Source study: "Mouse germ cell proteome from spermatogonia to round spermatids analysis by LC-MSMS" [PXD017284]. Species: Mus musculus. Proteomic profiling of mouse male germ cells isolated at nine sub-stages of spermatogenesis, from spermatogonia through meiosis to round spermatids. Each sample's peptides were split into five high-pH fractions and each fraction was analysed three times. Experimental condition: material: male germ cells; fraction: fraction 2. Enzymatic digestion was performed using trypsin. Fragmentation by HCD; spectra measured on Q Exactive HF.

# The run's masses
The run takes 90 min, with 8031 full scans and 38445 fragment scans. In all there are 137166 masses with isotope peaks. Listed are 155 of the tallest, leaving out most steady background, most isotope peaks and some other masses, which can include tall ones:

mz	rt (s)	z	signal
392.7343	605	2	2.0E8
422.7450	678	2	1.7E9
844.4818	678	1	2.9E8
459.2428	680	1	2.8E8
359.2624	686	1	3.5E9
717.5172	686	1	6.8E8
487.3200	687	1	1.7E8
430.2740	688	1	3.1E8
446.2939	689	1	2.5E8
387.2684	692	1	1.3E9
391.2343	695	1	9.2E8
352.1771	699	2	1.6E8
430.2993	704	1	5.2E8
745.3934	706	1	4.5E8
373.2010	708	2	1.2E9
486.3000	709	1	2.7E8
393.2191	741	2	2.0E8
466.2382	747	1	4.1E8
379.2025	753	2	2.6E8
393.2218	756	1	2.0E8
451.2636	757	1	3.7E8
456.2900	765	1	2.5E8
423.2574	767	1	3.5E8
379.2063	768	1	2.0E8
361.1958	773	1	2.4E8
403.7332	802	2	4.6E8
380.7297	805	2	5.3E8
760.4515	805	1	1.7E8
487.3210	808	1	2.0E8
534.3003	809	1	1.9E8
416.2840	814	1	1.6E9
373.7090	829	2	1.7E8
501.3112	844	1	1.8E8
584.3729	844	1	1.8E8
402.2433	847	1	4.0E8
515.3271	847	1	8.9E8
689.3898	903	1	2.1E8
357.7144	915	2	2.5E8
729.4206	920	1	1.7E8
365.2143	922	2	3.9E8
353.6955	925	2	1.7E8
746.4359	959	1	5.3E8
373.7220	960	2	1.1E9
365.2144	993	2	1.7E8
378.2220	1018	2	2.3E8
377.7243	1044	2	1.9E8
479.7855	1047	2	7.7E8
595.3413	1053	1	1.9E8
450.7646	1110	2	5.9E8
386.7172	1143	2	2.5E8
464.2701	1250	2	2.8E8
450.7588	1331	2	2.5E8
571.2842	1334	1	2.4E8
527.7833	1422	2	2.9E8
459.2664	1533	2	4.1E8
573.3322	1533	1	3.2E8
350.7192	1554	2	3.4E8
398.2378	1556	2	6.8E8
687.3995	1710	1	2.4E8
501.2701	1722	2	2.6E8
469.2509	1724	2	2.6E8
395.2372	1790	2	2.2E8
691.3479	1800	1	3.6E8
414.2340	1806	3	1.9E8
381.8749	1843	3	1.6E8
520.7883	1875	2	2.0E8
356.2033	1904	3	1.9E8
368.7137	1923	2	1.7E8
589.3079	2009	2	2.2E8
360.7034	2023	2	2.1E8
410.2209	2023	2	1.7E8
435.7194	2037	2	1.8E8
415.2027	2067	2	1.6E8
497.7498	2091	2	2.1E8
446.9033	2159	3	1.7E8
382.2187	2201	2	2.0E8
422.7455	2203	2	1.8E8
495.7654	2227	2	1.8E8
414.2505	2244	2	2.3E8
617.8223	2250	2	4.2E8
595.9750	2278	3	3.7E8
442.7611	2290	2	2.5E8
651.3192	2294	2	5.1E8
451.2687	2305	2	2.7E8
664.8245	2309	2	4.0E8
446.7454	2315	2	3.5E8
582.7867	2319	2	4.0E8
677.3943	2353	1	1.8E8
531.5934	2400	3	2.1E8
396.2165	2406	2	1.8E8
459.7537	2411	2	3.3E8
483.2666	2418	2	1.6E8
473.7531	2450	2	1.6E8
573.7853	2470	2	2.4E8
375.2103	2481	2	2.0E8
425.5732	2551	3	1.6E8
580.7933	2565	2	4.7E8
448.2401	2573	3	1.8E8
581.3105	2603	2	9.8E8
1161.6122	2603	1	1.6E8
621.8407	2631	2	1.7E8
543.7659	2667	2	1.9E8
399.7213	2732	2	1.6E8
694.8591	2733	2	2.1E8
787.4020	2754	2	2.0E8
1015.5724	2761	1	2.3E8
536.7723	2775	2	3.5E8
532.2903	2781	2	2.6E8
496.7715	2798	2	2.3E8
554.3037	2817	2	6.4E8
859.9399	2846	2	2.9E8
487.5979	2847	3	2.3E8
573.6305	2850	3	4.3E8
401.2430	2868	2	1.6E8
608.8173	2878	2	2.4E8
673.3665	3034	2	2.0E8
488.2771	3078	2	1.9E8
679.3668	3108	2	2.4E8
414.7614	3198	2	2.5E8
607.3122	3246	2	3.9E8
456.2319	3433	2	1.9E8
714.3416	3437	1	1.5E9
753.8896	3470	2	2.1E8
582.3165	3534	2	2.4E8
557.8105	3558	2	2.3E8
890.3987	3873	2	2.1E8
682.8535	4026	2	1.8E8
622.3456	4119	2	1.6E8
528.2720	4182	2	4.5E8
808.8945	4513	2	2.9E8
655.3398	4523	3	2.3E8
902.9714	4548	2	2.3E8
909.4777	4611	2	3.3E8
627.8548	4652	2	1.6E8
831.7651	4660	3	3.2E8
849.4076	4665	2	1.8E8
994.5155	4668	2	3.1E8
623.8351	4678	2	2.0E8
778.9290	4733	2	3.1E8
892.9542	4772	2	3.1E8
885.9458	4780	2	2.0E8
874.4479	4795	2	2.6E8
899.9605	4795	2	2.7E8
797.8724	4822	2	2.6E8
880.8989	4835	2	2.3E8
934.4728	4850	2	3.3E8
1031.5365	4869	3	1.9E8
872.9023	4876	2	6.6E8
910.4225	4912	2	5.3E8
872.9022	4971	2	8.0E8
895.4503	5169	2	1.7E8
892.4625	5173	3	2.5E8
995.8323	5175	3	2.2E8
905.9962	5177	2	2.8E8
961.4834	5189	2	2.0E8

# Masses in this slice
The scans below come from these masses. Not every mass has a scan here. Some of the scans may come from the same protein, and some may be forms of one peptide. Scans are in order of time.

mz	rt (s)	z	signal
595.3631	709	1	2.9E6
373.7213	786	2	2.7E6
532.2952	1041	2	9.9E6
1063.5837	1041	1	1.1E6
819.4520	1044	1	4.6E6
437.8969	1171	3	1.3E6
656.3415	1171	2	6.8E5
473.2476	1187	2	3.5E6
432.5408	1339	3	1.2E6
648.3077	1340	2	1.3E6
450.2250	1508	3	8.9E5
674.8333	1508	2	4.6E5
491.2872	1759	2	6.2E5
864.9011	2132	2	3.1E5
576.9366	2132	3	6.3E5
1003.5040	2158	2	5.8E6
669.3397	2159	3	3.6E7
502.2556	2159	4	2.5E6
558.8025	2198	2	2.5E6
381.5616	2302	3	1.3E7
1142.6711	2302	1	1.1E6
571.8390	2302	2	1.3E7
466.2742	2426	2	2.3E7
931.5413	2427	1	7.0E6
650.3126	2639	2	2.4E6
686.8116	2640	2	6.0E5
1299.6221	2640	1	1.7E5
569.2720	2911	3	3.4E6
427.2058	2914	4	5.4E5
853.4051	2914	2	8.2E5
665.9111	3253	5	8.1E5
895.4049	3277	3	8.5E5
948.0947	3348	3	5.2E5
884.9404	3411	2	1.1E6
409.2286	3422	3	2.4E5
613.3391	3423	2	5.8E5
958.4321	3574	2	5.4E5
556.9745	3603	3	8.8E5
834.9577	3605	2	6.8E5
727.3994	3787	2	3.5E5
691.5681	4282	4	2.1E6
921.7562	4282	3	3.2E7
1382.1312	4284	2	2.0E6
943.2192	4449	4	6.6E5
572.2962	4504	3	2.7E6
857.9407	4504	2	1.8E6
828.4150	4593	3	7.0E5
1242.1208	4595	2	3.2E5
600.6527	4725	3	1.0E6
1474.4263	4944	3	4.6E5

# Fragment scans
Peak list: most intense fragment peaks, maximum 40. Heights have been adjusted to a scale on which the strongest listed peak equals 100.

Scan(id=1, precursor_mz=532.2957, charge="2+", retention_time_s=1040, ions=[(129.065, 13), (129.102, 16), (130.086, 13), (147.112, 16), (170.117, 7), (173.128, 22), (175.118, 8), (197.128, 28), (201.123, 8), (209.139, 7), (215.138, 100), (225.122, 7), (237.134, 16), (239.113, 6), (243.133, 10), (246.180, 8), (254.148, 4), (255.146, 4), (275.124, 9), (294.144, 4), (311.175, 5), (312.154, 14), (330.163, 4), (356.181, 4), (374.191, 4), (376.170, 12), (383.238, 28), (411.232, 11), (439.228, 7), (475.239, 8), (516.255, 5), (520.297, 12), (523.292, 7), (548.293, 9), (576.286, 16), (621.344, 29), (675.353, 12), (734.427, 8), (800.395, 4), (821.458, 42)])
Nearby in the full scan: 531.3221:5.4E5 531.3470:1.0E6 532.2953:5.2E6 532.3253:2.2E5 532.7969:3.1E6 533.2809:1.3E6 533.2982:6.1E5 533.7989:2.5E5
Suggested sequence: EISITHHVK (confidence 0.99)
From: Ribosomal protein S6 kinase alpha-1 (Rps6ka1, P18653)
Peak assignments: {"215.14": "a(2)", "821.46": "y(7)", "621.34": "y(5)", "383.24": "y(3)", "173.13": "int(IS-CO)", "237.13": "int(HV)", "129.10": "y(1)-H2O", "147.11": "y(1)", "312.15": "b(3)-H2O", "130.09": "y(1)-NH3", "520.30": "y(4)", "376.17": "int(THH)", "411.23": "y(7)^2", "243.13": "b(2)", "275.12": "int(HH)", "246.18": "y(2)", "201.12": "int(IS)", "734.43": "y(6)", "475.24": "int(THHV)", "523.29": "precursor-H2O^2", "225.12": "b(2)-H2O", "209.14": "int(HV-CO)", "439.23": "int(SITH)", "239.11": "int(TH)", "311.18": "y(5)^2", "800.40": "b(7)-H2O", "330.16": "b(3)", "374.19": "int(HHV)"}

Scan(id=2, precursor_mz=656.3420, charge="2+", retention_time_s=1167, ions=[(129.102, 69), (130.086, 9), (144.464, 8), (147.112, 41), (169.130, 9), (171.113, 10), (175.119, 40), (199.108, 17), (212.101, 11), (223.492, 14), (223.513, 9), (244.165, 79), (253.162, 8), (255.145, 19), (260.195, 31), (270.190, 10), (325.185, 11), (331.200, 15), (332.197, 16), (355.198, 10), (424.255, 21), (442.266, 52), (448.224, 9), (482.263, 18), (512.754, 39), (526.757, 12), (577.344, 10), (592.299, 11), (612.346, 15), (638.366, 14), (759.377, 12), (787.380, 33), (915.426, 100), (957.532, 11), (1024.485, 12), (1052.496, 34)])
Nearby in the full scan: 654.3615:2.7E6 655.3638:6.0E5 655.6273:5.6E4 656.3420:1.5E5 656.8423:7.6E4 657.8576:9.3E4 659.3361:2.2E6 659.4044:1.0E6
Suggested sequence: LREQMEQHLK (confidence 0.99)
From: Medium-chain acyl-CoA ligase ACSF2, mitochondrial (Acsf2, Q8VCW8)
Peak assignments: {"915.43": "b(7)", "129.10": "y(1)-H2O", "147.11": "y(1)", "512.75": "y(8)-H2O^2", "1052.50": "b(8)", "787.38": "b(6)", "260.20": "y(2)", "759.38": "a(6)", "526.76": "b(8)^2", "1024.49": "y(8)-H2O", "270.19": "b(2)", "448.22": "y(7)-H2O^2", "130.09": "y(1)-NH3", "253.16": "b(2)-NH3"}

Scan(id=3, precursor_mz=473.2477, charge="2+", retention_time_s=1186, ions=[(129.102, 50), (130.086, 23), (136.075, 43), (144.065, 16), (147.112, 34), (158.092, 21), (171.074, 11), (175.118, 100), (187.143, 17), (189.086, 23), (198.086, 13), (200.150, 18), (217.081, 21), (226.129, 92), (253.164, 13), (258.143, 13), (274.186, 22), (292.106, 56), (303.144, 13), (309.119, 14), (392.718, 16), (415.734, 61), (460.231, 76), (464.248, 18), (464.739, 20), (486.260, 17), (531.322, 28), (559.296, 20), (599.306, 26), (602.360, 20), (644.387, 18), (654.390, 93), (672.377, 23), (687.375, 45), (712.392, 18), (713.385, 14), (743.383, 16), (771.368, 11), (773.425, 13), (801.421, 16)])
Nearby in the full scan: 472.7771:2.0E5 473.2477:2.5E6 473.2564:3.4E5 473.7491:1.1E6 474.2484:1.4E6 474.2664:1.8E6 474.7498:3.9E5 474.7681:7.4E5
Suggested sequence: DTLRPGMR (confidence 0.90)
From: Cullin-7 (Cul7, Q8VE73)
Peak assignments: {"175.12": "y(1)", "460.23": "y(4)", "415.73": "y(7)^2", "599.31": "y(5)-NH3", "189.09": "a(2)", "217.08": "b(2)", "158.09": "y(1)-NH3", "464.74": "precursor-NH3^2", "712.39": "y(6)-NH3", "486.26": "b(4)", "743.38": "a(7)", "771.37": "b(7)"}

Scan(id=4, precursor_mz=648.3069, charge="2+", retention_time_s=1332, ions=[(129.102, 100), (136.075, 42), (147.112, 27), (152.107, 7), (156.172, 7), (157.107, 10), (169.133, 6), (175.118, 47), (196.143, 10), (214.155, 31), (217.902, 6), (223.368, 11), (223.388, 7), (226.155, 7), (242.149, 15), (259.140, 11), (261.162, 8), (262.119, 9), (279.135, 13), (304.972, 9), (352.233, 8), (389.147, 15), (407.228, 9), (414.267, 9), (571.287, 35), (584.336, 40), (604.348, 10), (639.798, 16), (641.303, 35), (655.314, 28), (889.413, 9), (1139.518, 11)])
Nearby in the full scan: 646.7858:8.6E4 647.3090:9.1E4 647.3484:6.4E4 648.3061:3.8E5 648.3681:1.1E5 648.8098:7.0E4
Suggested sequence: RPQSADAYMTR (confidence 0.90)
From: WD repeat-containing protein 47 (Wdr47, Q8CGF6)
Peak assignments: {"175.12": "y(1)", "136.08": "Imm-Y", "641.30": "y(5)", "655.31": "b(6)", "639.80": "precursor-NH3^2", "259.14": "y(2)-NH3", "1139.52": "y(10)", "157.11": "y(1)-H2O", "889.41": "b(8)"}

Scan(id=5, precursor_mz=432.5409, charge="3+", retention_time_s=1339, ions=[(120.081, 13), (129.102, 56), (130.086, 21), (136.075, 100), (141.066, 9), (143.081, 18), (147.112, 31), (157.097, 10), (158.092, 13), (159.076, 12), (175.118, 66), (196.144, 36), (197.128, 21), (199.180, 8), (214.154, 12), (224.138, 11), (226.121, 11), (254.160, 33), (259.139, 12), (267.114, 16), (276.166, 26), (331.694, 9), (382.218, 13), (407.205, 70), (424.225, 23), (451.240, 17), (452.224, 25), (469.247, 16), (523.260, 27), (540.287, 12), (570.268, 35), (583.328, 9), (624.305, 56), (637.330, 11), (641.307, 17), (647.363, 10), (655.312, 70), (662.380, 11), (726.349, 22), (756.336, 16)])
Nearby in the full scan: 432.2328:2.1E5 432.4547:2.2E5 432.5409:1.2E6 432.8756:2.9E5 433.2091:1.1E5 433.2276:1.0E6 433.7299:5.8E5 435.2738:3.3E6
The same neutral mass as scan 4, at another charge and at about the same time. The peaks in common include that scan's b(6), y(1) and y(5).
Suggested sequence: RPQSADAYMTR (confidence 0.99)
From: WD repeat-containing protein 47 (Wdr47, Q8CGF6)
Peak assignments: {"136.08": "Imm-Y", "655.31": "b(6)", "407.21": "y(3)", "175.12": "y(1)", "570.27": "y(4)", "254.16": "b(2)", "523.26": "b(5)-NH3", "276.17": "y(2)", "452.22": "b(4)-NH3", "726.35": "b(7)", "451.24": "b(4)-H2O", "641.31": "y(5)", "469.25": "b(4)", "756.34": "y(6)", "382.22": "b(3)", "158.09": "y(1)-NH3", "259.14": "y(2)-NH3", "159.08": "int(SA)", "540.29": "b(5)", "226.12": "b(4)-H2O^2", "141.07": "int(SA-H2O)"}

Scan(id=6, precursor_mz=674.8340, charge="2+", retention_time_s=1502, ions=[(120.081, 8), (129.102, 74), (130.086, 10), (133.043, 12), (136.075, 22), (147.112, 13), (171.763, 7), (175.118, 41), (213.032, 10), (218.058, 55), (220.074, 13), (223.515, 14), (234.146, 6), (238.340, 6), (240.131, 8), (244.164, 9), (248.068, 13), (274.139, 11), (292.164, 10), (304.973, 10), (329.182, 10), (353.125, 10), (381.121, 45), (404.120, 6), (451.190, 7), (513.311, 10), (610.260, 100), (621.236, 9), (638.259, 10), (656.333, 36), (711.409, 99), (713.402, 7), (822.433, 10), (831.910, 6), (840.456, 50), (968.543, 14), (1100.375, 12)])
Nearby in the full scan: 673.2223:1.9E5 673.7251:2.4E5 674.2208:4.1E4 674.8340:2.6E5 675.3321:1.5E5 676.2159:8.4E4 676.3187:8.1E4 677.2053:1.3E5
Suggested sequence: C(+57.02)GYKEPTPIQR (confidence 0.99)
From: Probable ATP-dependent RNA helicase DDX23 (Ddx23, D3Z0M9)
Peak assignments: {"610.26": "a(5)", "711.41": "y(6)", "218.06": "b(2)", "840.46": "y(7)", "381.12": "b(3)", "175.12": "y(1)", "136.08": "Imm-Y", "968.54": "y(8)", "133.04": "a(1)", "513.31": "y(4)", "638.26": "b(5)", "822.43": "y(7)-H2O", "353.13": "a(3)", "292.16": "int(YK)", "621.24": "b(5)-NH3"}

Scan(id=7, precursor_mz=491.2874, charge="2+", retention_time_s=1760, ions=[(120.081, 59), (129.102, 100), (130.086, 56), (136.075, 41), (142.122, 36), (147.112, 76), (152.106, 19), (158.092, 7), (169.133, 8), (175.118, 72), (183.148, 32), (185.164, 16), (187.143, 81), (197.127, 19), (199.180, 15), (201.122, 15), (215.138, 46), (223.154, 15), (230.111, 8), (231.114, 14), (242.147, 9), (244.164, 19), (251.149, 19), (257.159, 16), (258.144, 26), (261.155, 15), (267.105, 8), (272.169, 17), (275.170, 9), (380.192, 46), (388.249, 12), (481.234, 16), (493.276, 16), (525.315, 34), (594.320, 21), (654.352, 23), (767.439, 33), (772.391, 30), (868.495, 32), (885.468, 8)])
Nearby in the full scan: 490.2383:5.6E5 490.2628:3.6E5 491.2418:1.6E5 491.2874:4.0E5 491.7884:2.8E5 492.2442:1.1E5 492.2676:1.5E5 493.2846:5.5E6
Suggested sequence: LTLEHIQK (confidence 0.99)
From: Serine/threonine-protein kinase BRSK2 (Brsk2, Q69Z98)
Peak assignments: {"129.10": "y(1)-H2O", "187.14": "a(2)", "147.11": "y(1)", "130.09": "y(1)-NH3", "380.19": "int(LEH)", "215.14": "b(2)", "525.32": "y(4)", "767.44": "y(6)", "868.50": "y(7)", "258.14": "y(2)-NH3", "654.35": "y(5)", "594.32": "b(5)", "251.15": "int(HI)", "197.13": "b(2)-H2O", "257.16": "y(2)-H2O", "493.28": "int(LEHI)", "223.15": "int(HI-CO)", "388.25": "y(3)", "242.15": "int(IQ)", "275.17": "y(2)", "267.11": "int(EH)"}

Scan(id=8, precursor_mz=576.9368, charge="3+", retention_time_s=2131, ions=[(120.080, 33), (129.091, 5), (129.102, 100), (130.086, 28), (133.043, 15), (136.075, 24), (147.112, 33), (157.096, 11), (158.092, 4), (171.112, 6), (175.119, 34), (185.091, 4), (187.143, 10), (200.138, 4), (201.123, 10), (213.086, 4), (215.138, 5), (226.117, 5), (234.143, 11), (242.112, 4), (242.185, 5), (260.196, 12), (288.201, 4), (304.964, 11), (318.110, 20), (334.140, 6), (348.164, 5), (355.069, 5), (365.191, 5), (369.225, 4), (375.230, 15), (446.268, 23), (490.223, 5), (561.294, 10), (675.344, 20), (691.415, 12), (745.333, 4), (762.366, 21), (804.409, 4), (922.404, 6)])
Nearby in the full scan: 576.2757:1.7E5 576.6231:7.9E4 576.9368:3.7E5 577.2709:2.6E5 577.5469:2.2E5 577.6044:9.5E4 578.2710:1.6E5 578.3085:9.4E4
Suggested sequence: IKGEFMTC(+57.02)SNDATVR (confidence 0.99)
From: WD repeat-containing protein 70 (Wdr70, Q3TWF6)
Peak assignments: {"175.12": "y(1)", "120.08": "Imm-F", "446.27": "y(4)", "762.37": "y(7)", "675.34": "y(6)", "133.04": "Imm-C(cam)", "375.23": "y(3)", "561.29": "y(5)", "922.40": "y(8)", "242.19": "b(2)", "158.09": "y(1)-NH3", "745.33": "y(7)-NH3"}

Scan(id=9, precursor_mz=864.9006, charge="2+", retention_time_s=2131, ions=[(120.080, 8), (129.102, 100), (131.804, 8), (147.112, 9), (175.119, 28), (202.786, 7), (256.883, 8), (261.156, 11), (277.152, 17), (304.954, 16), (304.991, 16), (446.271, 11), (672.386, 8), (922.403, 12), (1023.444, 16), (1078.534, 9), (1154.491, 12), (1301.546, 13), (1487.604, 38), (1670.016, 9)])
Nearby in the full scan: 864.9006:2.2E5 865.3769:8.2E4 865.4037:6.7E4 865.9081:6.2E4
Same neutral mass as scan 8, at another charge and at about the same time. Shared peaks include scan 8's y(1), y(4) and y(8).
Suggested sequence: IKGEFMTC(+57.02)SNDATVR (confidence 0.98)
From: WD repeat-containing protein 70 (Wdr70, Q3TWF6)
Peak assignments: {"1487.60": "y(13)", "175.12": "y(1)", "1023.44": "y(9)", "1301.55": "y(11)", "922.40": "y(8)", "1154.49": "y(10)", "446.27": "y(4)", "120.08": "Imm-F"}

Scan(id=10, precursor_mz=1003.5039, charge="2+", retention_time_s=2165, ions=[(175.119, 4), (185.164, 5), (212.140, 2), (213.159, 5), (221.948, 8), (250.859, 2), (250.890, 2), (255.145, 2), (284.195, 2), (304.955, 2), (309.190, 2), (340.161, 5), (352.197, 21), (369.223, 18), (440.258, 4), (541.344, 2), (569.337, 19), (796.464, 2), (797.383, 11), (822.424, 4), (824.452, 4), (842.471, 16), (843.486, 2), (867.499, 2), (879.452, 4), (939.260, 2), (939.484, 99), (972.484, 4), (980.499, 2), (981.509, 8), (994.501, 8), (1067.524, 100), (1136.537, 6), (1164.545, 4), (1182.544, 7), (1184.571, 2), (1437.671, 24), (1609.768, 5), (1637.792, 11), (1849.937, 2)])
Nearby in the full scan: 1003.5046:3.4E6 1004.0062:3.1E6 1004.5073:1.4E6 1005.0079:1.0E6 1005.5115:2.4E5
Suggested sequence: IVAERPGTN(+0.98)STGPGPMAPPR (confidence 0.99)
From: Transcription intermediary factor 1-beta (Trim28, Q62318)
Peak assignments: {"1067.52": "y(11)", "939.48": "b(9)", "1437.67": "y(15)", "352.20": "y(3)-NH3", "569.34": "b(5)", "369.22": "y(3)", "1637.79": "b(17)", "797.38": "y(16)^2", "994.50": "precursor-H2O^2", "1182.54": "y(12)", "213.16": "b(2)", "185.16": "a(2)", "822.42": "y(8)", "824.45": "b(8)", "175.12": "y(1)", "440.26": "y(4)", "1164.55": "y(12)-H2O", "879.45": "y(9)", "255.15": "y(2)-NH3", "980.50": "y(10)", "1184.57": "b(12)", "284.20": "b(3)", "796.46": "a(8)", "541.34": "a(5)"}

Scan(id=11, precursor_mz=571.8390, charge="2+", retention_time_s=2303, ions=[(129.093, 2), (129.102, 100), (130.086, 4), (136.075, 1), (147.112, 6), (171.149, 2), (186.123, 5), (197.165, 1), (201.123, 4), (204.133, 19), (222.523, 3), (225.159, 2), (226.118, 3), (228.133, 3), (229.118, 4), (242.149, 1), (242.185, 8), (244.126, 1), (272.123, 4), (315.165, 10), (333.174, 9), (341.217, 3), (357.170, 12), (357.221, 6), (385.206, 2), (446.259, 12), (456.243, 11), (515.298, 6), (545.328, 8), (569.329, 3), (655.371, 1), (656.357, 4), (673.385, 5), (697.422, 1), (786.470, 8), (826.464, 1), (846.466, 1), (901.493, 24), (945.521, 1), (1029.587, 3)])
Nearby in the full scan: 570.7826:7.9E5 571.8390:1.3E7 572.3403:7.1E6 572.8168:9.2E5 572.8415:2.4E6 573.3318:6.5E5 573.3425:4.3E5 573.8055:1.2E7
Suggested sequence: LKDIQVLEGK (confidence 0.99)
From: NudC domain-containing protein 1 (Nudcd1, Q6PIP5)
Peak assignments: {"129.10": "y(1)-H2O", "901.49": "y(8)", "204.13": "y(2)", "446.26": "y(4)", "456.24": "int(DIQV)", "315.17": "y(3)-H2O", "333.17": "y(3)", "786.47": "y(7)", "545.33": "y(5)", "242.19": "b(2)", "515.30": "y(9)^2", "147.11": "y(1)", "673.39": "y(6)", "186.12": "y(2)-H2O", "201.12": "int(DI-CO)", "229.12": "int(DI)", "656.36": "y(6)-NH3", "130.09": "y(1)-NH3", "1029.59": "y(9)", "341.22": "int(IQV)", "228.13": "int(QV)", "225.16": "b(2)-NH3", "697.42": "b(6)", "655.37": "y(6)-H2O", "244.13": "int(KD)", "242.15": "int(IQ)"}

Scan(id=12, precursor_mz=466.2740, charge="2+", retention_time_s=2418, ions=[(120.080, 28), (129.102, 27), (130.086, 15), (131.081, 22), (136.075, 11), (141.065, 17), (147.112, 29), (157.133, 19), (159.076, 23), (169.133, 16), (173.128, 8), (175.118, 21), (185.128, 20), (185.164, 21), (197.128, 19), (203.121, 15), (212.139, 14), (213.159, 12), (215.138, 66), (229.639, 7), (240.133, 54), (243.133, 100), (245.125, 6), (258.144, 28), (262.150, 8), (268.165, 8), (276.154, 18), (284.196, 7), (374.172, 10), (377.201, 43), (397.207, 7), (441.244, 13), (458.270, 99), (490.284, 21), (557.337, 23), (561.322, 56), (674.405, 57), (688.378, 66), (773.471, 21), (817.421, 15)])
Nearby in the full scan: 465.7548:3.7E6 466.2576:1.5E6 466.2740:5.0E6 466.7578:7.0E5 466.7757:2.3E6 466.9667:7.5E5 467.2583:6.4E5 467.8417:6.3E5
Suggested sequence: GTVLALTEK (confidence 0.99)
From: Thioredoxin domain-containing protein 5 (Txndc5, Q91W90)
Peak assignments: {"674.41": "y(6)", "561.32": "y(5)", "240.13": "b(3)-H2O", "377.20": "y(3)", "147.11": "y(1)", "258.14": "b(3)", "129.10": "y(1)-H2O", "159.08": "b(2)", "131.08": "a(2)", "490.28": "y(4)", "773.47": "y(7)", "276.15": "y(2)", "141.07": "b(2)-H2O", "130.09": "y(1)-NH3", "284.20": "int(VLA)"}
Apparently also in the isolation window: LEMVPVSR [z=2] - y(1) 175.12, b(2) 243.13, y(2) 262.15, b(3) 374.17, y(4) 458.27, y(5) 557.34, y(6) 688.38, y(7) 817.42

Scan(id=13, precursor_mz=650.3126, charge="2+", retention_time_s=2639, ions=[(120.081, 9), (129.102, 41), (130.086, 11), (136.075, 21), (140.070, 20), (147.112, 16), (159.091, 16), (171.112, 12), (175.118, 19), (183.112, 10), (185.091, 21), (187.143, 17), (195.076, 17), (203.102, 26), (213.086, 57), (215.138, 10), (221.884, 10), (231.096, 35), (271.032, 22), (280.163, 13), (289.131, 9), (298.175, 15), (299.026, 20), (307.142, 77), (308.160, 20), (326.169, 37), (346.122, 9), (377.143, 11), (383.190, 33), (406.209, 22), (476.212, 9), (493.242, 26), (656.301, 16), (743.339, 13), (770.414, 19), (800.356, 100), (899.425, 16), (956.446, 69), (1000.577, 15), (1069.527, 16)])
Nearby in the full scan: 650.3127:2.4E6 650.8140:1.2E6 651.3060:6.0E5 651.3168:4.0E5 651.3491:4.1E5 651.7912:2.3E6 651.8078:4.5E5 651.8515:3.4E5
Suggested sequence: ETIGVGSYSVC(+57.02)K (confidence 0.99)
From: Ribosomal protein S6 kinase alpha-1 (Rps6ka1, P18653)
Peak assignments: {"800.36": "y(7)", "307.14": "y(2)", "956.45": "y(9)", "213.09": "b(2)-H2O", "129.10": "y(1)-H2O", "326.17": "b(3)-H2O", "231.10": "b(2)", "383.19": "b(4)-H2O", "493.24": "y(4)", "203.10": "a(2)", "406.21": "y(3)", "136.08": "Imm-Y", "187.14": "int(TI-CO)", "1069.53": "y(10)", "147.11": "y(1)", "899.43": "y(8)", "656.30": "y(5)", "743.34": "y(6)", "171.11": "int(IG)", "130.09": "y(1)-NH3", "215.14": "int(TI)", "289.13": "y(2)-H2O", "476.21": "y(4)-NH3"}

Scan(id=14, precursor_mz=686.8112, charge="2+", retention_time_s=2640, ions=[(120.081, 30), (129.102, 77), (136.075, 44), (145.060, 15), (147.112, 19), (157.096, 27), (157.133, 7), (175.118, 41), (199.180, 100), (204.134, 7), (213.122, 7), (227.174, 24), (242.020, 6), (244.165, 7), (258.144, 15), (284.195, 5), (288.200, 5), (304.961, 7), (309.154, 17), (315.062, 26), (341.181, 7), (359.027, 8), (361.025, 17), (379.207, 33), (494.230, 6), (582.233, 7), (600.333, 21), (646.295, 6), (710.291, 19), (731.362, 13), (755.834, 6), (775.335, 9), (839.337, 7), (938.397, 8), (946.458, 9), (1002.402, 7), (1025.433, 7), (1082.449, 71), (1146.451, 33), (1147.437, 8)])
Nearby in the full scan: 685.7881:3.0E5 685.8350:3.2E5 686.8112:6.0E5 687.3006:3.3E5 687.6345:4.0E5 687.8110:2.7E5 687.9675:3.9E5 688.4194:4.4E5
Suggested sequence: LLGSYEQM(+15.99)MER (confidence 0.55); LLGSYEQMM(+15.99)ER (confidence 0.40)
From: Kinetochore protein Spc24 (Spc24, Q9D083)
Peak assignments under the best match: {"199.18": "a(2)", "1082.45": "y(9)-CH4SO", "136.08": "Imm-Y", "175.12": "y(1)", "1146.45": "y(9)", "227.17": "b(2)", "710.29": "y(5)", "258.14": "int(LGS)", "775.34": "y(6)-CH4SO", "938.40": "y(7)-CH4SO", "582.23": "y(4)", "1025.43": "y(8)-CH4SO", "1002.40": "y(7)", "839.34": "y(6)", "646.30": "y(5)-CH4SO", "284.20": "b(3)"}

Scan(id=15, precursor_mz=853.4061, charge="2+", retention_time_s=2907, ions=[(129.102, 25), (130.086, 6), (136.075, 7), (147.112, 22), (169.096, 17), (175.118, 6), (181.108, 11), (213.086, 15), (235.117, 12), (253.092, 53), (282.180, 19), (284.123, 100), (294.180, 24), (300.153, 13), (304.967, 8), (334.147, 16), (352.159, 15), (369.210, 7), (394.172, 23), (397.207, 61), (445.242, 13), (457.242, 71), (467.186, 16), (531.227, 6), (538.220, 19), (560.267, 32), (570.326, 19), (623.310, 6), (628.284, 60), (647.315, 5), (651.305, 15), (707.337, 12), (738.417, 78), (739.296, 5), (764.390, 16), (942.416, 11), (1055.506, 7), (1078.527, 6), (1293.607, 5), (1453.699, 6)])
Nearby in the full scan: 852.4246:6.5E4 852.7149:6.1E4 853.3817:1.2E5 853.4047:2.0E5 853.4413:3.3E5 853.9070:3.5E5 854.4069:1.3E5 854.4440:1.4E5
Suggested sequence: HDVDALLWQPHC(+57.02)SK (confidence 0.99)
From: NudC domain-containing protein 1 (Nudcd1, Q6PIP5)
Peak assignments: {"628.28": "y(5)", "253.09": "b(2)", "129.10": "y(1)-H2O", "394.17": "y(3)", "147.11": "y(1)", "538.22": "b(5)", "334.15": "b(3)-H2O", "467.19": "b(4)", "764.39": "b(7)", "352.16": "b(3)", "651.31": "b(6)", "300.15": "int(DAL)", "942.42": "y(7)", "1055.51": "y(8)", "1078.53": "b(9)", "531.23": "y(4)", "130.09": "y(1)-NH3", "623.31": "a(6)"}

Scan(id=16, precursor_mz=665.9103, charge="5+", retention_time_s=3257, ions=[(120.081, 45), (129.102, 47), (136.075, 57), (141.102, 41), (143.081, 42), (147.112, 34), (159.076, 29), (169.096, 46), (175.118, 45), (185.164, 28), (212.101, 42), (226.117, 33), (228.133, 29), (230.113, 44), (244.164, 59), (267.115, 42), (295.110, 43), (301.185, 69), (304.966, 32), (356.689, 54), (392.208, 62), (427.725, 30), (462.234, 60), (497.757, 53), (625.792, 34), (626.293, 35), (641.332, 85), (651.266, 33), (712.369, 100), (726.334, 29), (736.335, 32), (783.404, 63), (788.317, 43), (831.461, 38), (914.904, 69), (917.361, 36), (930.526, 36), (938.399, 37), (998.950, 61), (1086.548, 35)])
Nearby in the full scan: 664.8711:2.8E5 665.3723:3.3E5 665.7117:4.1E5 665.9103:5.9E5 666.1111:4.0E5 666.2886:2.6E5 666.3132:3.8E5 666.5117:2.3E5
Suggested sequence: RPAASSAAAASAAASSPAGGGGEAQELLEHC(+57.02)GVC(+57.02)R selected as M+1 (confidence 0.90)
From: Transcription intermediary factor 1-beta (Trim28, Q62318)
Peak assignments: {"712.37": "b(8)", "641.33": "b(7)", "914.90": "y(17)^2", "783.40": "b(9)", "392.21": "b(9)^2", "998.95": "y(19)^2", "462.23": "b(11)-H2O^2", "356.69": "b(8)^2", "497.76": "b(12)-H2O^2", "169.10": "int(PA)", "175.12": "y(1)", "230.11": "int(AAS)", "788.32": "y(6)", "143.08": "int(AA)", "212.10": "int(AAS-H2O)", "141.10": "int(PA-CO)", "917.36": "y(7)", "226.12": "int(PAG)", "651.27": "y(5)", "736.34": "y(12)^2", "427.73": "b(10)^2", "159.08": "int(AS)"}

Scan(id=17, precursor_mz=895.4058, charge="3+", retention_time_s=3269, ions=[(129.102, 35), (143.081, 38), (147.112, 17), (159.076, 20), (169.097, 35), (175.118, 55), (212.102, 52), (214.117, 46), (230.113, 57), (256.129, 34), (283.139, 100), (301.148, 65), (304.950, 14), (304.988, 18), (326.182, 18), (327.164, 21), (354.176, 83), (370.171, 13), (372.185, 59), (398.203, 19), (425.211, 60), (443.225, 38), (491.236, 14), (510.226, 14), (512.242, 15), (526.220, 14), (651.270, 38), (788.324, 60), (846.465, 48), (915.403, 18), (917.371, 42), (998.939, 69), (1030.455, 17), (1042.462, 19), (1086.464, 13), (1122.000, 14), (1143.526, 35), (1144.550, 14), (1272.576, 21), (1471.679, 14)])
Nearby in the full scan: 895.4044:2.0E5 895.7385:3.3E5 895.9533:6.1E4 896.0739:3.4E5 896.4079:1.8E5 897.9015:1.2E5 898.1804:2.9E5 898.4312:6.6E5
Suggested sequence: AAASAAASSPAGGGGEAQELLEHC(+57.02)GVC(+57.02)R (confidence 0.99)
From: Transcription intermediary factor 1-beta (Trim28, Q62318)
Peak assignments: {"283.14": "b(4)-H2O", "354.18": "b(5)-H2O", "998.94": "y(19)^2", "301.15": "b(4)", "425.21": "b(6)-H2O", "788.32": "y(6)", "372.19": "b(5)", "230.11": "int(AAS)", "175.12": "y(1)", "212.10": "int(AAS-H2O)", "214.12": "b(3)", "917.37": "y(7)", "143.08": "b(2)", "651.27": "y(5)", "443.23": "b(6)", "1143.53": "y(9)", "169.10": "int(PA)", "256.13": "int(SPA)", "1272.58": "y(10)", "159.08": "int(AS)", "1042.46": "y(20)^2", "1030.46": "y(8)", "491.24": "y(4)", "1471.68": "y(12)"}

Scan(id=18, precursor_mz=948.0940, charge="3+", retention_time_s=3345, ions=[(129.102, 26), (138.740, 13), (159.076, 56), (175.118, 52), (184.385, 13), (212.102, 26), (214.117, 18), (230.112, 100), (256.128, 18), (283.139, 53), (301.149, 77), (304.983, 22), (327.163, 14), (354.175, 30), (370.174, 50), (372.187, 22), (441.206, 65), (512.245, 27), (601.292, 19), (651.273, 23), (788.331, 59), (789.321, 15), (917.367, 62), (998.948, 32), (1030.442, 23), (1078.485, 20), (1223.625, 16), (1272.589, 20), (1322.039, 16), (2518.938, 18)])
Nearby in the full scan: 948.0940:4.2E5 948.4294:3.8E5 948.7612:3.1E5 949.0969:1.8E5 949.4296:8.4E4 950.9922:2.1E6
Relative to scan 17, the neutral mass is about 158.06 Da heavier. Shared peaks include that scan's y(1), y(5), y(6), y(7), y(8), y(10) and y(19)^2. Shifted by that mass: that scan's b(2) to 301.15 (b(4) here), b(3) to 372.19 (b(5) here), b(6) to 601.29 (b(8) here).
Suggested sequence: SAAAASAAASSPAGGGGEAQELLEHC(+57.02)GVC(+57.02)R (confidence 0.90)
From: Transcription intermediary factor 1-beta (Trim28, Q62318)
Peak assignments: {"230.11": "b(3)", "301.15": "b(4)", "441.21": "b(6)-H2O", "917.37": "y(7)", "788.33": "y(6)", "159.08": "b(2)", "283.14": "b(4)-H2O", "175.12": "y(1)", "998.95": "y(19)^2", "354.18": "b(5)-H2O", "512.25": "b(7)-H2O", "212.10": "b(3)-H2O", "651.27": "y(5)", "1030.44": "y(8)", "372.19": "b(5)", "1272.59": "y(10)", "601.29": "b(8)", "214.12": "int(AAA)", "256.13": "int(SPA)"}

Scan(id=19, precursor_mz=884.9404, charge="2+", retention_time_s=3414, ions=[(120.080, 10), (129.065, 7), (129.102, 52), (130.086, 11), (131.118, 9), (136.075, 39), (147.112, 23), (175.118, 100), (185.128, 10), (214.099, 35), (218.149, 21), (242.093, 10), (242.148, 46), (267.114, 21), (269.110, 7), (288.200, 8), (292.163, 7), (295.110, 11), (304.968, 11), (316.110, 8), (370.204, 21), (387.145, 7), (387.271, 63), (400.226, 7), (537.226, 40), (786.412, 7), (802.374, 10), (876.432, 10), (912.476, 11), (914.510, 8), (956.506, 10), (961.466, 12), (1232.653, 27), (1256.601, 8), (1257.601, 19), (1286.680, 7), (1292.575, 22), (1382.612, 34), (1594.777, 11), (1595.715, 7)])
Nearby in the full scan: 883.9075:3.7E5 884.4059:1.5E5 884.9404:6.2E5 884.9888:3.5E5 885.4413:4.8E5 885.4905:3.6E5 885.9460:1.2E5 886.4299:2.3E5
Suggested sequence: IAQSDYIPTQQDVLR with a sodium ion in place of a proton (+21.982 Da) (unlocalised) (confidence 0.90)
From: Guanine nucleotide-binding protein G(i) subunit alpha-2 (Gnai2, P08752)
Peak assignments: {"175.12": "y(1)", "387.27": "y(3)", "537.23": "b(5)", "136.08": "Imm-Y", "1382.61": "b(12)", "1232.65": "y(10)", "1594.78": "b(14)", "185.13": "b(2)", "876.43": "precursor-NH3^2", "956.51": "y(8)", "288.20": "y(2)", "400.23": "b(4)"}

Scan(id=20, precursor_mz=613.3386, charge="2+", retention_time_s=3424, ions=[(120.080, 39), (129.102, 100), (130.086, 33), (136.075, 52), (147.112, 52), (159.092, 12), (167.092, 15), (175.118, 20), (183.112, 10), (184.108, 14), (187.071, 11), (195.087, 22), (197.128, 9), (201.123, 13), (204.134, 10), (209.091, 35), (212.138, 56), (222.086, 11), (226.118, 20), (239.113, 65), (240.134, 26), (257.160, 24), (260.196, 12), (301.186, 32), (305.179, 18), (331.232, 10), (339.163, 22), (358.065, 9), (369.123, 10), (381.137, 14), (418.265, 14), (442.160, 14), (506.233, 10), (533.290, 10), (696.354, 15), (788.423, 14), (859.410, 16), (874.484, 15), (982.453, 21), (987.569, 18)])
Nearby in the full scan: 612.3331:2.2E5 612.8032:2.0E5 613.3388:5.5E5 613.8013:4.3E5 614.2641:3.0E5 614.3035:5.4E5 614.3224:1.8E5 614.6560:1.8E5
Suggested sequence: THIDTVIN(+0.98)ALK (confidence 0.90)
From: AP-2 complex subunit alpha-1 (Ap2a1, P17426)
Peak assignments: {"129.10": "y(1)-H2O", "239.11": "b(2)", "147.11": "y(1)", "130.09": "y(1)-NH3", "987.57": "y(9)", "874.48": "y(8)", "260.20": "y(2)", "331.23": "y(3)"}

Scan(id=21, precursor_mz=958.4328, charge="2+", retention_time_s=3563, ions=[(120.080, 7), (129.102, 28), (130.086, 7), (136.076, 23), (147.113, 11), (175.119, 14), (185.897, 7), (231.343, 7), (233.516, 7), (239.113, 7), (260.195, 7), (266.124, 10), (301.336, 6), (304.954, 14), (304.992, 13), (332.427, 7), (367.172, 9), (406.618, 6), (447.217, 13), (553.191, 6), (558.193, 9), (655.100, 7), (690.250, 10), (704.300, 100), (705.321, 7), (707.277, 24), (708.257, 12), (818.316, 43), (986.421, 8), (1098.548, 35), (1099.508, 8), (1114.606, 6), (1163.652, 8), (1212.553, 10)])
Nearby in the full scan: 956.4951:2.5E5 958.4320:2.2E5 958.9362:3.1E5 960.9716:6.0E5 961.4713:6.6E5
Suggested sequence: (+42.01)-MDYTHQPALIPC(+57.02)GQDK (confidence 0.99)
From: Ras association domain-containing protein 2 (Rassf2, Q8BMS9)
Peak assignments: {"704.30": "y(6)", "818.32": "b(6)", "1098.55": "y(10)", "129.10": "y(1)-H2O", "136.08": "Imm-Y", "447.22": "y(4)", "147.11": "y(1)", "266.12": "int(HQ)", "1212.55": "b(10)", "690.25": "b(5)", "367.17": "int(THQ)", "558.19": "int(PC(+57.02)GQD)", "1099.51": "b(9)", "986.42": "b(8)", "130.09": "y(1)-NH3", "239.11": "int(TH)", "553.19": "b(4)"}

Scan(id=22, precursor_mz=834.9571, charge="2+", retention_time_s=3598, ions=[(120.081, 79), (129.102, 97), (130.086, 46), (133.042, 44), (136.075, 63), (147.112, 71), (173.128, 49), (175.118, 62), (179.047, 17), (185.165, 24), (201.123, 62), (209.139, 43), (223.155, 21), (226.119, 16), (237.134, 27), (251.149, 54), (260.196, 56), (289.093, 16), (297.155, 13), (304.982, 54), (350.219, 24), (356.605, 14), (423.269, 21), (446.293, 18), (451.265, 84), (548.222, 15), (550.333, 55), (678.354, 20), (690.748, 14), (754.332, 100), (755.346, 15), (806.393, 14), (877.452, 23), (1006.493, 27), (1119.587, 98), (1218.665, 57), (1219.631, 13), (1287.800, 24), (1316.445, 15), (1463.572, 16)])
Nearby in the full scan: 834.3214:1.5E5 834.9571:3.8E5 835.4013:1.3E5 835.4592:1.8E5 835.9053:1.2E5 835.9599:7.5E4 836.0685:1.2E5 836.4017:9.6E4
Suggested sequence: TVLHVLESSQESVLK (confidence 0.99)
From: HORMA domain-containing protein 1 (Hormad1, Q9D5T7)
Peak assignments: {"1119.59": "y(10)", "129.10": "y(1)-H2O", "451.27": "b(4)", "147.11": "y(1)", "201.12": "b(2)", "1218.67": "y(11)", "260.20": "y(2)", "550.33": "b(5)", "251.15": "int(LH)", "173.13": "a(2)", "130.09": "y(1)-NH3", "209.14": "int(HV-CO)", "237.13": "int(HV)", "1006.49": "y(9)", "350.22": "int(VLH)", "877.45": "y(8)", "423.27": "a(4)", "223.16": "int(LH-CO)", "678.35": "y(12)^2", "446.29": "y(4)"}

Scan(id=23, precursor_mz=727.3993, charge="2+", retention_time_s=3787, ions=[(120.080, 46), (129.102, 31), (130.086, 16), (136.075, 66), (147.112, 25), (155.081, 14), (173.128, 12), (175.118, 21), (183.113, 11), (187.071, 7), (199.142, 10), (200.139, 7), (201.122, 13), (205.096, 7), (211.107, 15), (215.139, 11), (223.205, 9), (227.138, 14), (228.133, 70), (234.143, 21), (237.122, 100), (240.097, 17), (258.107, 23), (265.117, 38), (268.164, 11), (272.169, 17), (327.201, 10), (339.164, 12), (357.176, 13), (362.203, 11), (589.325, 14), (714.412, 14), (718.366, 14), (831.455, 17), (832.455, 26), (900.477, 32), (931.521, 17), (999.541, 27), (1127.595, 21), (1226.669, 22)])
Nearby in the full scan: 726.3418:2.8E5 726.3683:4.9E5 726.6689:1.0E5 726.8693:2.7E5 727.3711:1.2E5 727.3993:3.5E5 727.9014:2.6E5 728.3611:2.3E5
Suggested sequence: VQVQVADLSEIPR (confidence 0.99)
From: Histone-lysine N-methyltransferase NSD3 (Nsd3, Q6P2L6)
Peak assignments: {"228.13": "b(2)", "900.48": "y(8)", "999.54": "y(9)", "1226.67": "y(11)", "175.12": "y(1)", "1127.60": "y(10)", "272.17": "y(2)", "211.11": "b(2)-NH3", "714.41": "y(6)", "327.20": "b(3)", "200.14": "a(2)"}

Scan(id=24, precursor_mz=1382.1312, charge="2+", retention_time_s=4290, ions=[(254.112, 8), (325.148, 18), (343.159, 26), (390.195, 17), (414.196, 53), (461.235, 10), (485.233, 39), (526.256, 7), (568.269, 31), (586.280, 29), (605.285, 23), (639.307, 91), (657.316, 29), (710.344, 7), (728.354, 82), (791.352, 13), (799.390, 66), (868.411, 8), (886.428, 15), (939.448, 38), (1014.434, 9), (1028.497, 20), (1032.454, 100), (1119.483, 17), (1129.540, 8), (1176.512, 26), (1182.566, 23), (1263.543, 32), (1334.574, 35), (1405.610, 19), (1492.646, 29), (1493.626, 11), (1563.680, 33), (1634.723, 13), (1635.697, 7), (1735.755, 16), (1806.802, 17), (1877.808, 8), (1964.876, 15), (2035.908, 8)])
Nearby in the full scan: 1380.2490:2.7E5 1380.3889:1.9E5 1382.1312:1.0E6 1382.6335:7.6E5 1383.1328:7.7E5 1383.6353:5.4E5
Suggested sequence: (+42.01)-AASAAATAAASAATAASAASGSPGSGEGSAGGEK (confidence 0.99)
From: Transcription intermediary factor 1-beta (Trim28, Q62318)
Peak assignments: {"1032.45": "y(12)", "639.31": "b(8)-H2O", "728.35": "b(9)", "799.39": "b(10)", "414.20": "b(5)", "485.23": "b(6)", "939.45": "b(12)-H2O", "1334.57": "y(16)", "1563.68": "y(19)", "1263.54": "y(15)", "568.27": "b(7)-H2O", "657.32": "b(8)", "586.28": "b(7)", "1492.65": "y(18)", "1176.51": "y(14)", "343.16": "b(4)", "1182.57": "b(15)-H2O", "605.29": "y(7)", "1028.50": "b(13)", "1405.61": "y(17)", "325.15": "b(4)-H2O", "1119.48": "y(13)", "390.20": "y(4)", "1806.80": "y(22)", "1735.76": "y(21)", "886.43": "b(11)", "1964.88": "y(24)", "791.35": "y(9)", "1634.72": "y(20)", "461.24": "y(5)", "1014.43": "y(12)-H2O", "254.11": "b(3)-H2O", "868.41": "b(11)-H2O", "2035.91": "y(25)", "1129.54": "b(14)", "710.34": "b(9)-H2O"}

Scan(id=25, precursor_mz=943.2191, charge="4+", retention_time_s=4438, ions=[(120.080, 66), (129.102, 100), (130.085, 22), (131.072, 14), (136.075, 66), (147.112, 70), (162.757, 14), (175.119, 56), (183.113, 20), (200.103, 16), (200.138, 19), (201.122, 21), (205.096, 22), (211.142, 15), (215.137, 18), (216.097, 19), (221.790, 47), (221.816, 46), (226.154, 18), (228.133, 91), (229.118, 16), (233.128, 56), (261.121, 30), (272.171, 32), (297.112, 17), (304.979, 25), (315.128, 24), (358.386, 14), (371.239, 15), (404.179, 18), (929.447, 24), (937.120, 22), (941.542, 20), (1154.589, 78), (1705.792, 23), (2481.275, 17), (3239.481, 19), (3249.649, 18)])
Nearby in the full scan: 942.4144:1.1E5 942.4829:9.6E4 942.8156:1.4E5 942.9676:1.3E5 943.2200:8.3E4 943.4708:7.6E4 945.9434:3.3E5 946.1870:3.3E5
Suggested sequence: none found

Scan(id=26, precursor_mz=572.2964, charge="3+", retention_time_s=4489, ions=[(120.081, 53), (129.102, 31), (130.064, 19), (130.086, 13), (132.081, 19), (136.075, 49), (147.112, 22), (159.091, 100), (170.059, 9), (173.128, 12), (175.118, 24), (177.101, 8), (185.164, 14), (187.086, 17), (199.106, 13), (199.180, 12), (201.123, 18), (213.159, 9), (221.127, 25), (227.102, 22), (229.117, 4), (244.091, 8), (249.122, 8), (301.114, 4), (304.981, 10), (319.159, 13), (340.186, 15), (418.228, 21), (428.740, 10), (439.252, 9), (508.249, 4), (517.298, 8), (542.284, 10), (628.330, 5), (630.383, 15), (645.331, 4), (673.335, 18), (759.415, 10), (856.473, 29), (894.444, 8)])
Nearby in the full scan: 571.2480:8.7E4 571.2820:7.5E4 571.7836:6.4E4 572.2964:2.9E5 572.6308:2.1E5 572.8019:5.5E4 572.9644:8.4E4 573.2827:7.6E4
Suggested sequence: KNEGLMWPELVVGDK (confidence 0.99)
From: NudC domain-containing protein 1 (Nudcd1, Q6PIP5)
Peak assignments: {"159.09": "Imm-W", "129.10": "y(1)-H2O", "856.47": "y(8)", "147.11": "y(1)", "418.23": "y(4)", "673.34": "b(6)", "630.38": "y(6)", "340.19": "int(PEL)", "319.16": "y(3)", "130.09": "y(1)-NH3", "428.74": "y(8)^2", "759.42": "y(7)", "542.28": "b(5)", "439.25": "int(PELV)", "517.30": "y(5)", "301.11": "int(NEG)", "645.33": "a(6)"}

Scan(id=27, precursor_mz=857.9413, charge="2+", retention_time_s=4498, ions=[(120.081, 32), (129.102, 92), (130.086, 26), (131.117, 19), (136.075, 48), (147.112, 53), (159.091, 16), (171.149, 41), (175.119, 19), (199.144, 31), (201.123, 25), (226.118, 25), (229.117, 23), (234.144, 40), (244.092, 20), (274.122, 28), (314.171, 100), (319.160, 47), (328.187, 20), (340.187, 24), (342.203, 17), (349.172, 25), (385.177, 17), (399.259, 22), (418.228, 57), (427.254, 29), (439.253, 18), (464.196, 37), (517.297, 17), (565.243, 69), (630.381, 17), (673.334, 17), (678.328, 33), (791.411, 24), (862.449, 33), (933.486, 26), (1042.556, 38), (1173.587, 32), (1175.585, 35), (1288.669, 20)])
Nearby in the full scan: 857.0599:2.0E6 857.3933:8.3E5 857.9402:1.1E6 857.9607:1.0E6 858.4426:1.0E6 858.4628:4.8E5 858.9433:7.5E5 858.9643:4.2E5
Same neutral mass as scan 26, in a different charge state and at about the same time. Recurring here: that scan's b(6), y(1), y(3), y(4), y(5) and y(6).
Suggested sequence: KNEGLMWPELVVGDK (confidence 0.99)
From: NudC domain-containing protein 1 (Nudcd1, Q6PIP5)
Peak assignments: {"129.10": "y(1)-H2O", "418.23": "y(4)", "147.11": "y(1)", "319.16": "y(3)", "1042.56": "y(9)", "1173.59": "y(10)", "130.09": "y(1)-NH3", "226.12": "b(2)-NH3", "340.19": "int(PEL)", "439.25": "int(PELV)", "630.38": "y(6)", "673.33": "b(6)", "517.30": "y(5)", "342.20": "int(ELV)", "159.09": "Imm-W"}

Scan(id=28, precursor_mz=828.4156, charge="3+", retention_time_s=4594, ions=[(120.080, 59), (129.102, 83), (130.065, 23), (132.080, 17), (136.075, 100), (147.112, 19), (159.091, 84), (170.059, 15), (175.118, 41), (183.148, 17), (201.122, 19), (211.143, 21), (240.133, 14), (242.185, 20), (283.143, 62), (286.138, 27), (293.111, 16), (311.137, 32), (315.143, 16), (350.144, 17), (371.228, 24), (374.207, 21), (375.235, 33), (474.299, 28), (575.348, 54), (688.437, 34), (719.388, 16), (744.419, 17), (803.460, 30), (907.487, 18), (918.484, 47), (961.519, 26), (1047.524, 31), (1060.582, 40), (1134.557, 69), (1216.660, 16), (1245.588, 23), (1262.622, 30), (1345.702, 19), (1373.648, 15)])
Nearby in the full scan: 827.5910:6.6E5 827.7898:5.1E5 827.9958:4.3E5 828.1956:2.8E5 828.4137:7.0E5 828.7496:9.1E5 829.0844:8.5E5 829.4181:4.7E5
Suggested sequence: IKEPLYYWQQSEDDLTVTVR (confidence 0.99)
From: a variant or close relative of NudC domain-containing protein 1 (Nudcd1, Q6PIP5)
Peak assignments: {"136.08": "Imm-Y", "159.09": "Imm-W", "1134.56": "y(10)", "575.35": "y(5)", "918.48": "y(8)", "175.12": "y(1)", "688.44": "y(6)", "375.24": "y(3)", "1047.52": "y(9)", "1262.62": "y(11)", "803.46": "y(7)", "474.30": "y(4)", "371.23": "b(3)", "1245.59": "y(11)-NH3", "211.14": "int(PL)", "374.21": "int(PLY)", "242.19": "b(2)", "201.12": "int(TV)", "907.49": "b(7)", "744.42": "b(6)", "183.15": "int(PL-CO)", "315.14": "int(WQ)", "1373.65": "y(12)-NH3"}

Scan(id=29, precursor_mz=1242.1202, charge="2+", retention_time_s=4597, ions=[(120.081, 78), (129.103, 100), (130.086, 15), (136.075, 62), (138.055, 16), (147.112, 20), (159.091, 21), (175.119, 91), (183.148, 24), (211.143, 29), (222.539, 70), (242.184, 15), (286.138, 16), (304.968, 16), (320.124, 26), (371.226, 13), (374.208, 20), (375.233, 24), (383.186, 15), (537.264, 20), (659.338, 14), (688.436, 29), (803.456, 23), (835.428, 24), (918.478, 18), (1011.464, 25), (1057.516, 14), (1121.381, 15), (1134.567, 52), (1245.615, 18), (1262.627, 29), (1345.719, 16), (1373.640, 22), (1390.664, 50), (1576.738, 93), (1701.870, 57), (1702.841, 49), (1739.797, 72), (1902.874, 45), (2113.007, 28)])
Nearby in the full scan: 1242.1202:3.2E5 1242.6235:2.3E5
Same neutral mass as scan 28, at another charge and at about the same time. The peaks in common include scan 28's b(3), y(1), y(3), y(6), y(7), y(8), y(10) and y(11).
Suggested sequence: IKEPLYYWQQSEDDLTVTVR (confidence 0.99)
From: a variant or close relative of NudC domain-containing protein 1 (Nudcd1, Q6PIP5)
Peak assignments: {"1576.74": "y(13)", "175.12": "y(1)", "1739.80": "y(14)", "136.08": "Imm-Y", "1134.57": "y(10)", "1390.66": "y(12)", "1902.87": "y(15)", "211.14": "int(PL)", "1262.63": "y(11)", "688.44": "y(6)", "2113.01": "y(17)", "183.15": "int(PL-CO)", "375.23": "y(3)", "803.46": "y(7)", "1373.64": "y(12)-NH3", "159.09": "Imm-W", "537.26": "int(PLYY)", "374.21": "int(PLY)", "1245.62": "y(11)-NH3", "918.48": "y(8)", "242.18": "b(2)", "371.23": "b(3)"}

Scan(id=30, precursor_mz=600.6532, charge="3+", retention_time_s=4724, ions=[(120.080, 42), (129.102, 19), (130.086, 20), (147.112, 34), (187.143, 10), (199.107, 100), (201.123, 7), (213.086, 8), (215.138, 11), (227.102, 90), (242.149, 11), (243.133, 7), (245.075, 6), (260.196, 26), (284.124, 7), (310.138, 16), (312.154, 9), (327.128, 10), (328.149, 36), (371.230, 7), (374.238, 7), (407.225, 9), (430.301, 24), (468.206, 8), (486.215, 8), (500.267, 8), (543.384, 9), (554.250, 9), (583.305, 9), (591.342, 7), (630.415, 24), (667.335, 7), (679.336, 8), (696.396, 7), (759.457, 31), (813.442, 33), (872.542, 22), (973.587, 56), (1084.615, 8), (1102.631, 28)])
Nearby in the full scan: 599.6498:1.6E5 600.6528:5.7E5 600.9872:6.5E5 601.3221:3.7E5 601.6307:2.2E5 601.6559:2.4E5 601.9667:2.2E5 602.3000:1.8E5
Suggested sequence: EDIQIQFLPDNINIK (confidence 0.90)
From: NudC domain-containing protein 1 (Nudcd1, Q6PIP5)
Peak assignments: {"120.08": "Imm-F", "147.11": "y(1)", "813.44": "y(7)", "260.20": "y(2)", "130.09": "y(1)-NH3", "129.10": "y(1)-H2O", "327.13": "int(PDN)", "407.23": "y(7)^2", "554.25": "int(PDNIN)", "468.21": "b(4)-H2O", "486.22": "b(4)", "374.24": "y(3)", "667.34": "int(PDNINI)", "245.08": "b(2)"}

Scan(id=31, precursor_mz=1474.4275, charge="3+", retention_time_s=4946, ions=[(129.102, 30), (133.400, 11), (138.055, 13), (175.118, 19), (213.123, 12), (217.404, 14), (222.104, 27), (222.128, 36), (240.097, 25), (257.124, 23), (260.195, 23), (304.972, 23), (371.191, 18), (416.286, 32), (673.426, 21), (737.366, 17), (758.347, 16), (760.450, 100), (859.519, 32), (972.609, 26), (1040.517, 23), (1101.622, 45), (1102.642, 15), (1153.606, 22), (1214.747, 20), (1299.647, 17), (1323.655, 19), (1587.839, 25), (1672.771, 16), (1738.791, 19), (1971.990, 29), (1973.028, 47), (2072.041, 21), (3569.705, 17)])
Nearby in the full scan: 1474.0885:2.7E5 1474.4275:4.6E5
Suggested sequence: ELQLANSHFIEEQQAQQQLIVEQQDEQLELVSGSIGVLK selected as M+2 (confidence 0.60); ELQLANSHFIEEQQAQQQLIVEQQDEQ(+0.98)LELVSGSIGVLK selected as M+1 (confidence 0.15); ELQLANSHFIEEQQAQQQLIVEQKDEQLELVSGSIGVLK selected as M+2 (confidence 0.10); another sequence or form (confidence 0.15)
From: Syntaxin-6 (Stx6, Q9JKK1), if the peptide is right
Peak assignments under the best match: {"760.45": "y(8)", "416.29": "y(4)", "859.52": "y(9)", "129.10": "y(1)-H2O", "1971.99": "y(18)", "972.61": "y(10)", "260.20": "y(2)", "257.12": "int(QQ)", "1040.52": "b(9)", "1153.61": "b(10)", "2072.04": "b(37)-NH3^2", "673.43": "y(7)", "1214.75": "y(12)", "371.19": "b(3)"}

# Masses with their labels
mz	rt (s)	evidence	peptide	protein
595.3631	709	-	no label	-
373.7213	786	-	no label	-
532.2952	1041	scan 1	EISITHHVK	Rps6ka1
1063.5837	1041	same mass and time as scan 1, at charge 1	EISITHHVK	Rps6ka1
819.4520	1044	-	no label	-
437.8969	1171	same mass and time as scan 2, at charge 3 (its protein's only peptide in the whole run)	LREQMEQHLK	Acsf2 (rests on one peptide)
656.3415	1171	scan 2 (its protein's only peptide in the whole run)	LREQMEQHLK	Acsf2 (rests on one peptide)
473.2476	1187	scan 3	DTLRPGMR	Cul7
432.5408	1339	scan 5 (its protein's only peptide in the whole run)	RPQSADAYMTR	Wdr47 (rests on one peptide)
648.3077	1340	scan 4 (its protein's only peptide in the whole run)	RPQSADAYMTR	Wdr47 (rests on one peptide)
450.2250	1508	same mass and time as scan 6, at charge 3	C(+57.02)GYKEPTPIQR	Ddx23
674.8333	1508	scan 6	C(+57.02)GYKEPTPIQR	Ddx23
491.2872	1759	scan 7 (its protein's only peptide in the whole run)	LTLEHIQK	Brsk2 (rests on one peptide)
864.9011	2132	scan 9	IKGEFMTC(+57.02)SNDATVR	Wdr70
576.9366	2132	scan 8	IKGEFMTC(+57.02)SNDATVR	Wdr70
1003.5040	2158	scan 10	IVAERPGTN(+0.98)STGPGPMAPPR	Trim28
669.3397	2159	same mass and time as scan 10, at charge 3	IVAERPGTN(+0.98)STGPGPMAPPR	Trim28
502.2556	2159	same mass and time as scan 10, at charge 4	IVAERPGTN(+0.98)STGPGPMAPPR	Trim28
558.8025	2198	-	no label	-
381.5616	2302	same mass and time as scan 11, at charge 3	LKDIQVLEGK	Nudcd1
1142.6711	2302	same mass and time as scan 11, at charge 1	LKDIQVLEGK	Nudcd1
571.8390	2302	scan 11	LKDIQVLEGK	Nudcd1
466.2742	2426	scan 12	GTVLALTEK	Txndc5
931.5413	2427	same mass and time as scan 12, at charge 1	GTVLALTEK	Txndc5
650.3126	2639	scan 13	ETIGVGSYSVC(+57.02)K	Rps6ka1
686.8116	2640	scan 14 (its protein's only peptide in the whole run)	LLGSYEQM(+15.99)MER (site uncertain)	Spc24 (rests on one peptide)
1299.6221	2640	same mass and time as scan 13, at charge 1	ETIGVGSYSVC(+57.02)K	Rps6ka1
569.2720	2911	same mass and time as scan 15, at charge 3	HDVDALLWQPHC(+57.02)SK	Nudcd1
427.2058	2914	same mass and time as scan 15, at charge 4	HDVDALLWQPHC(+57.02)SK	Nudcd1
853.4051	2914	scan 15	HDVDALLWQPHC(+57.02)SK	Nudcd1
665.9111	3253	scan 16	RPAASSAAAASAAASSPAGGGGEAQELLEHC(+57.02)GVC(+57.02)R selected as M+1	Trim28
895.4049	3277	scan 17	AAASAAASSPAGGGGEAQELLEHC(+57.02)GVC(+57.02)R	Trim28
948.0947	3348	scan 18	SAAAASAAASSPAGGGGEAQELLEHC(+57.02)GVC(+57.02)R	Trim28
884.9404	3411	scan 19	IAQSDYIPTQQDVLR with a sodium ion in place of a proton (+21.982 Da); the site is not settled	Gnai2
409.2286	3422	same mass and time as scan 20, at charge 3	THIDTVIN(+0.98)ALK	Ap2a1
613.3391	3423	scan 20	THIDTVIN(+0.98)ALK	Ap2a1
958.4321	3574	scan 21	(+42.01)-MDYTHQPALIPC(+57.02)GQDK	Rassf2
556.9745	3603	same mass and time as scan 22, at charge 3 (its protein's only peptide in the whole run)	TVLHVLESSQESVLK	Hormad1 (rests on one peptide)
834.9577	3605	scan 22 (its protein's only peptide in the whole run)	TVLHVLESSQESVLK	Hormad1 (rests on one peptide)
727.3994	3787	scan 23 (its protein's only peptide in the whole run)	VQVQVADLSEIPR	Nsd3 (rests on one peptide)
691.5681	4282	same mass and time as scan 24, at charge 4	(+42.01)-AASAAATAAASAATAASAASGSPGSGEGSAGGEK	Trim28
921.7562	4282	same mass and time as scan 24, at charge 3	(+42.01)-AASAAATAAASAATAASAASGSPGSGEGSAGGEK	Trim28
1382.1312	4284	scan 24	(+42.01)-AASAAATAAASAATAASAASGSPGSGEGSAGGEK	Trim28
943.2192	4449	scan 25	no label	-
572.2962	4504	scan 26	KNEGLMWPELVVGDK	Nudcd1
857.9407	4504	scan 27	KNEGLMWPELVVGDK	Nudcd1
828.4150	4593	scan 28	IKEPLYYWQQSEDDLTVTVR	a variant or close relative of Nudcd1
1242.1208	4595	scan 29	IKEPLYYWQQSEDDLTVTVR	a variant or close relative of Nudcd1
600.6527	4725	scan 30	EDIQIQFLPDNINIK	Nudcd1
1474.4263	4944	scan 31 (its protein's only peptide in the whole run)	ELQLANSHFIEEQQAQQQLIVEQQDEQLELVSGSIGVLK selected as M+2 (uncertain)	Stx6, if the peptide is right (rests on one peptide)

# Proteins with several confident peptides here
- Scans 1 and 13: 2 peptides of Ribosomal protein S6 kinase alpha-1 (Rps6ka1, P18653). These scans cover residues 43-51 and 411-422 of its 724 residues.
- Scans 10, 16, 17, 18 and 24: 5 peptides of Transcription intermediary factor 1-beta (Trim28, Q62318). These scans cover residues 2-70 and 409-428 of its 834 residues.
- Scans 11, 15, 26, 27, 28, 29 and 30: 5 peptides of NudC domain-containing protein 1 (Nudcd1, Q6PIP5) or of its close relatives.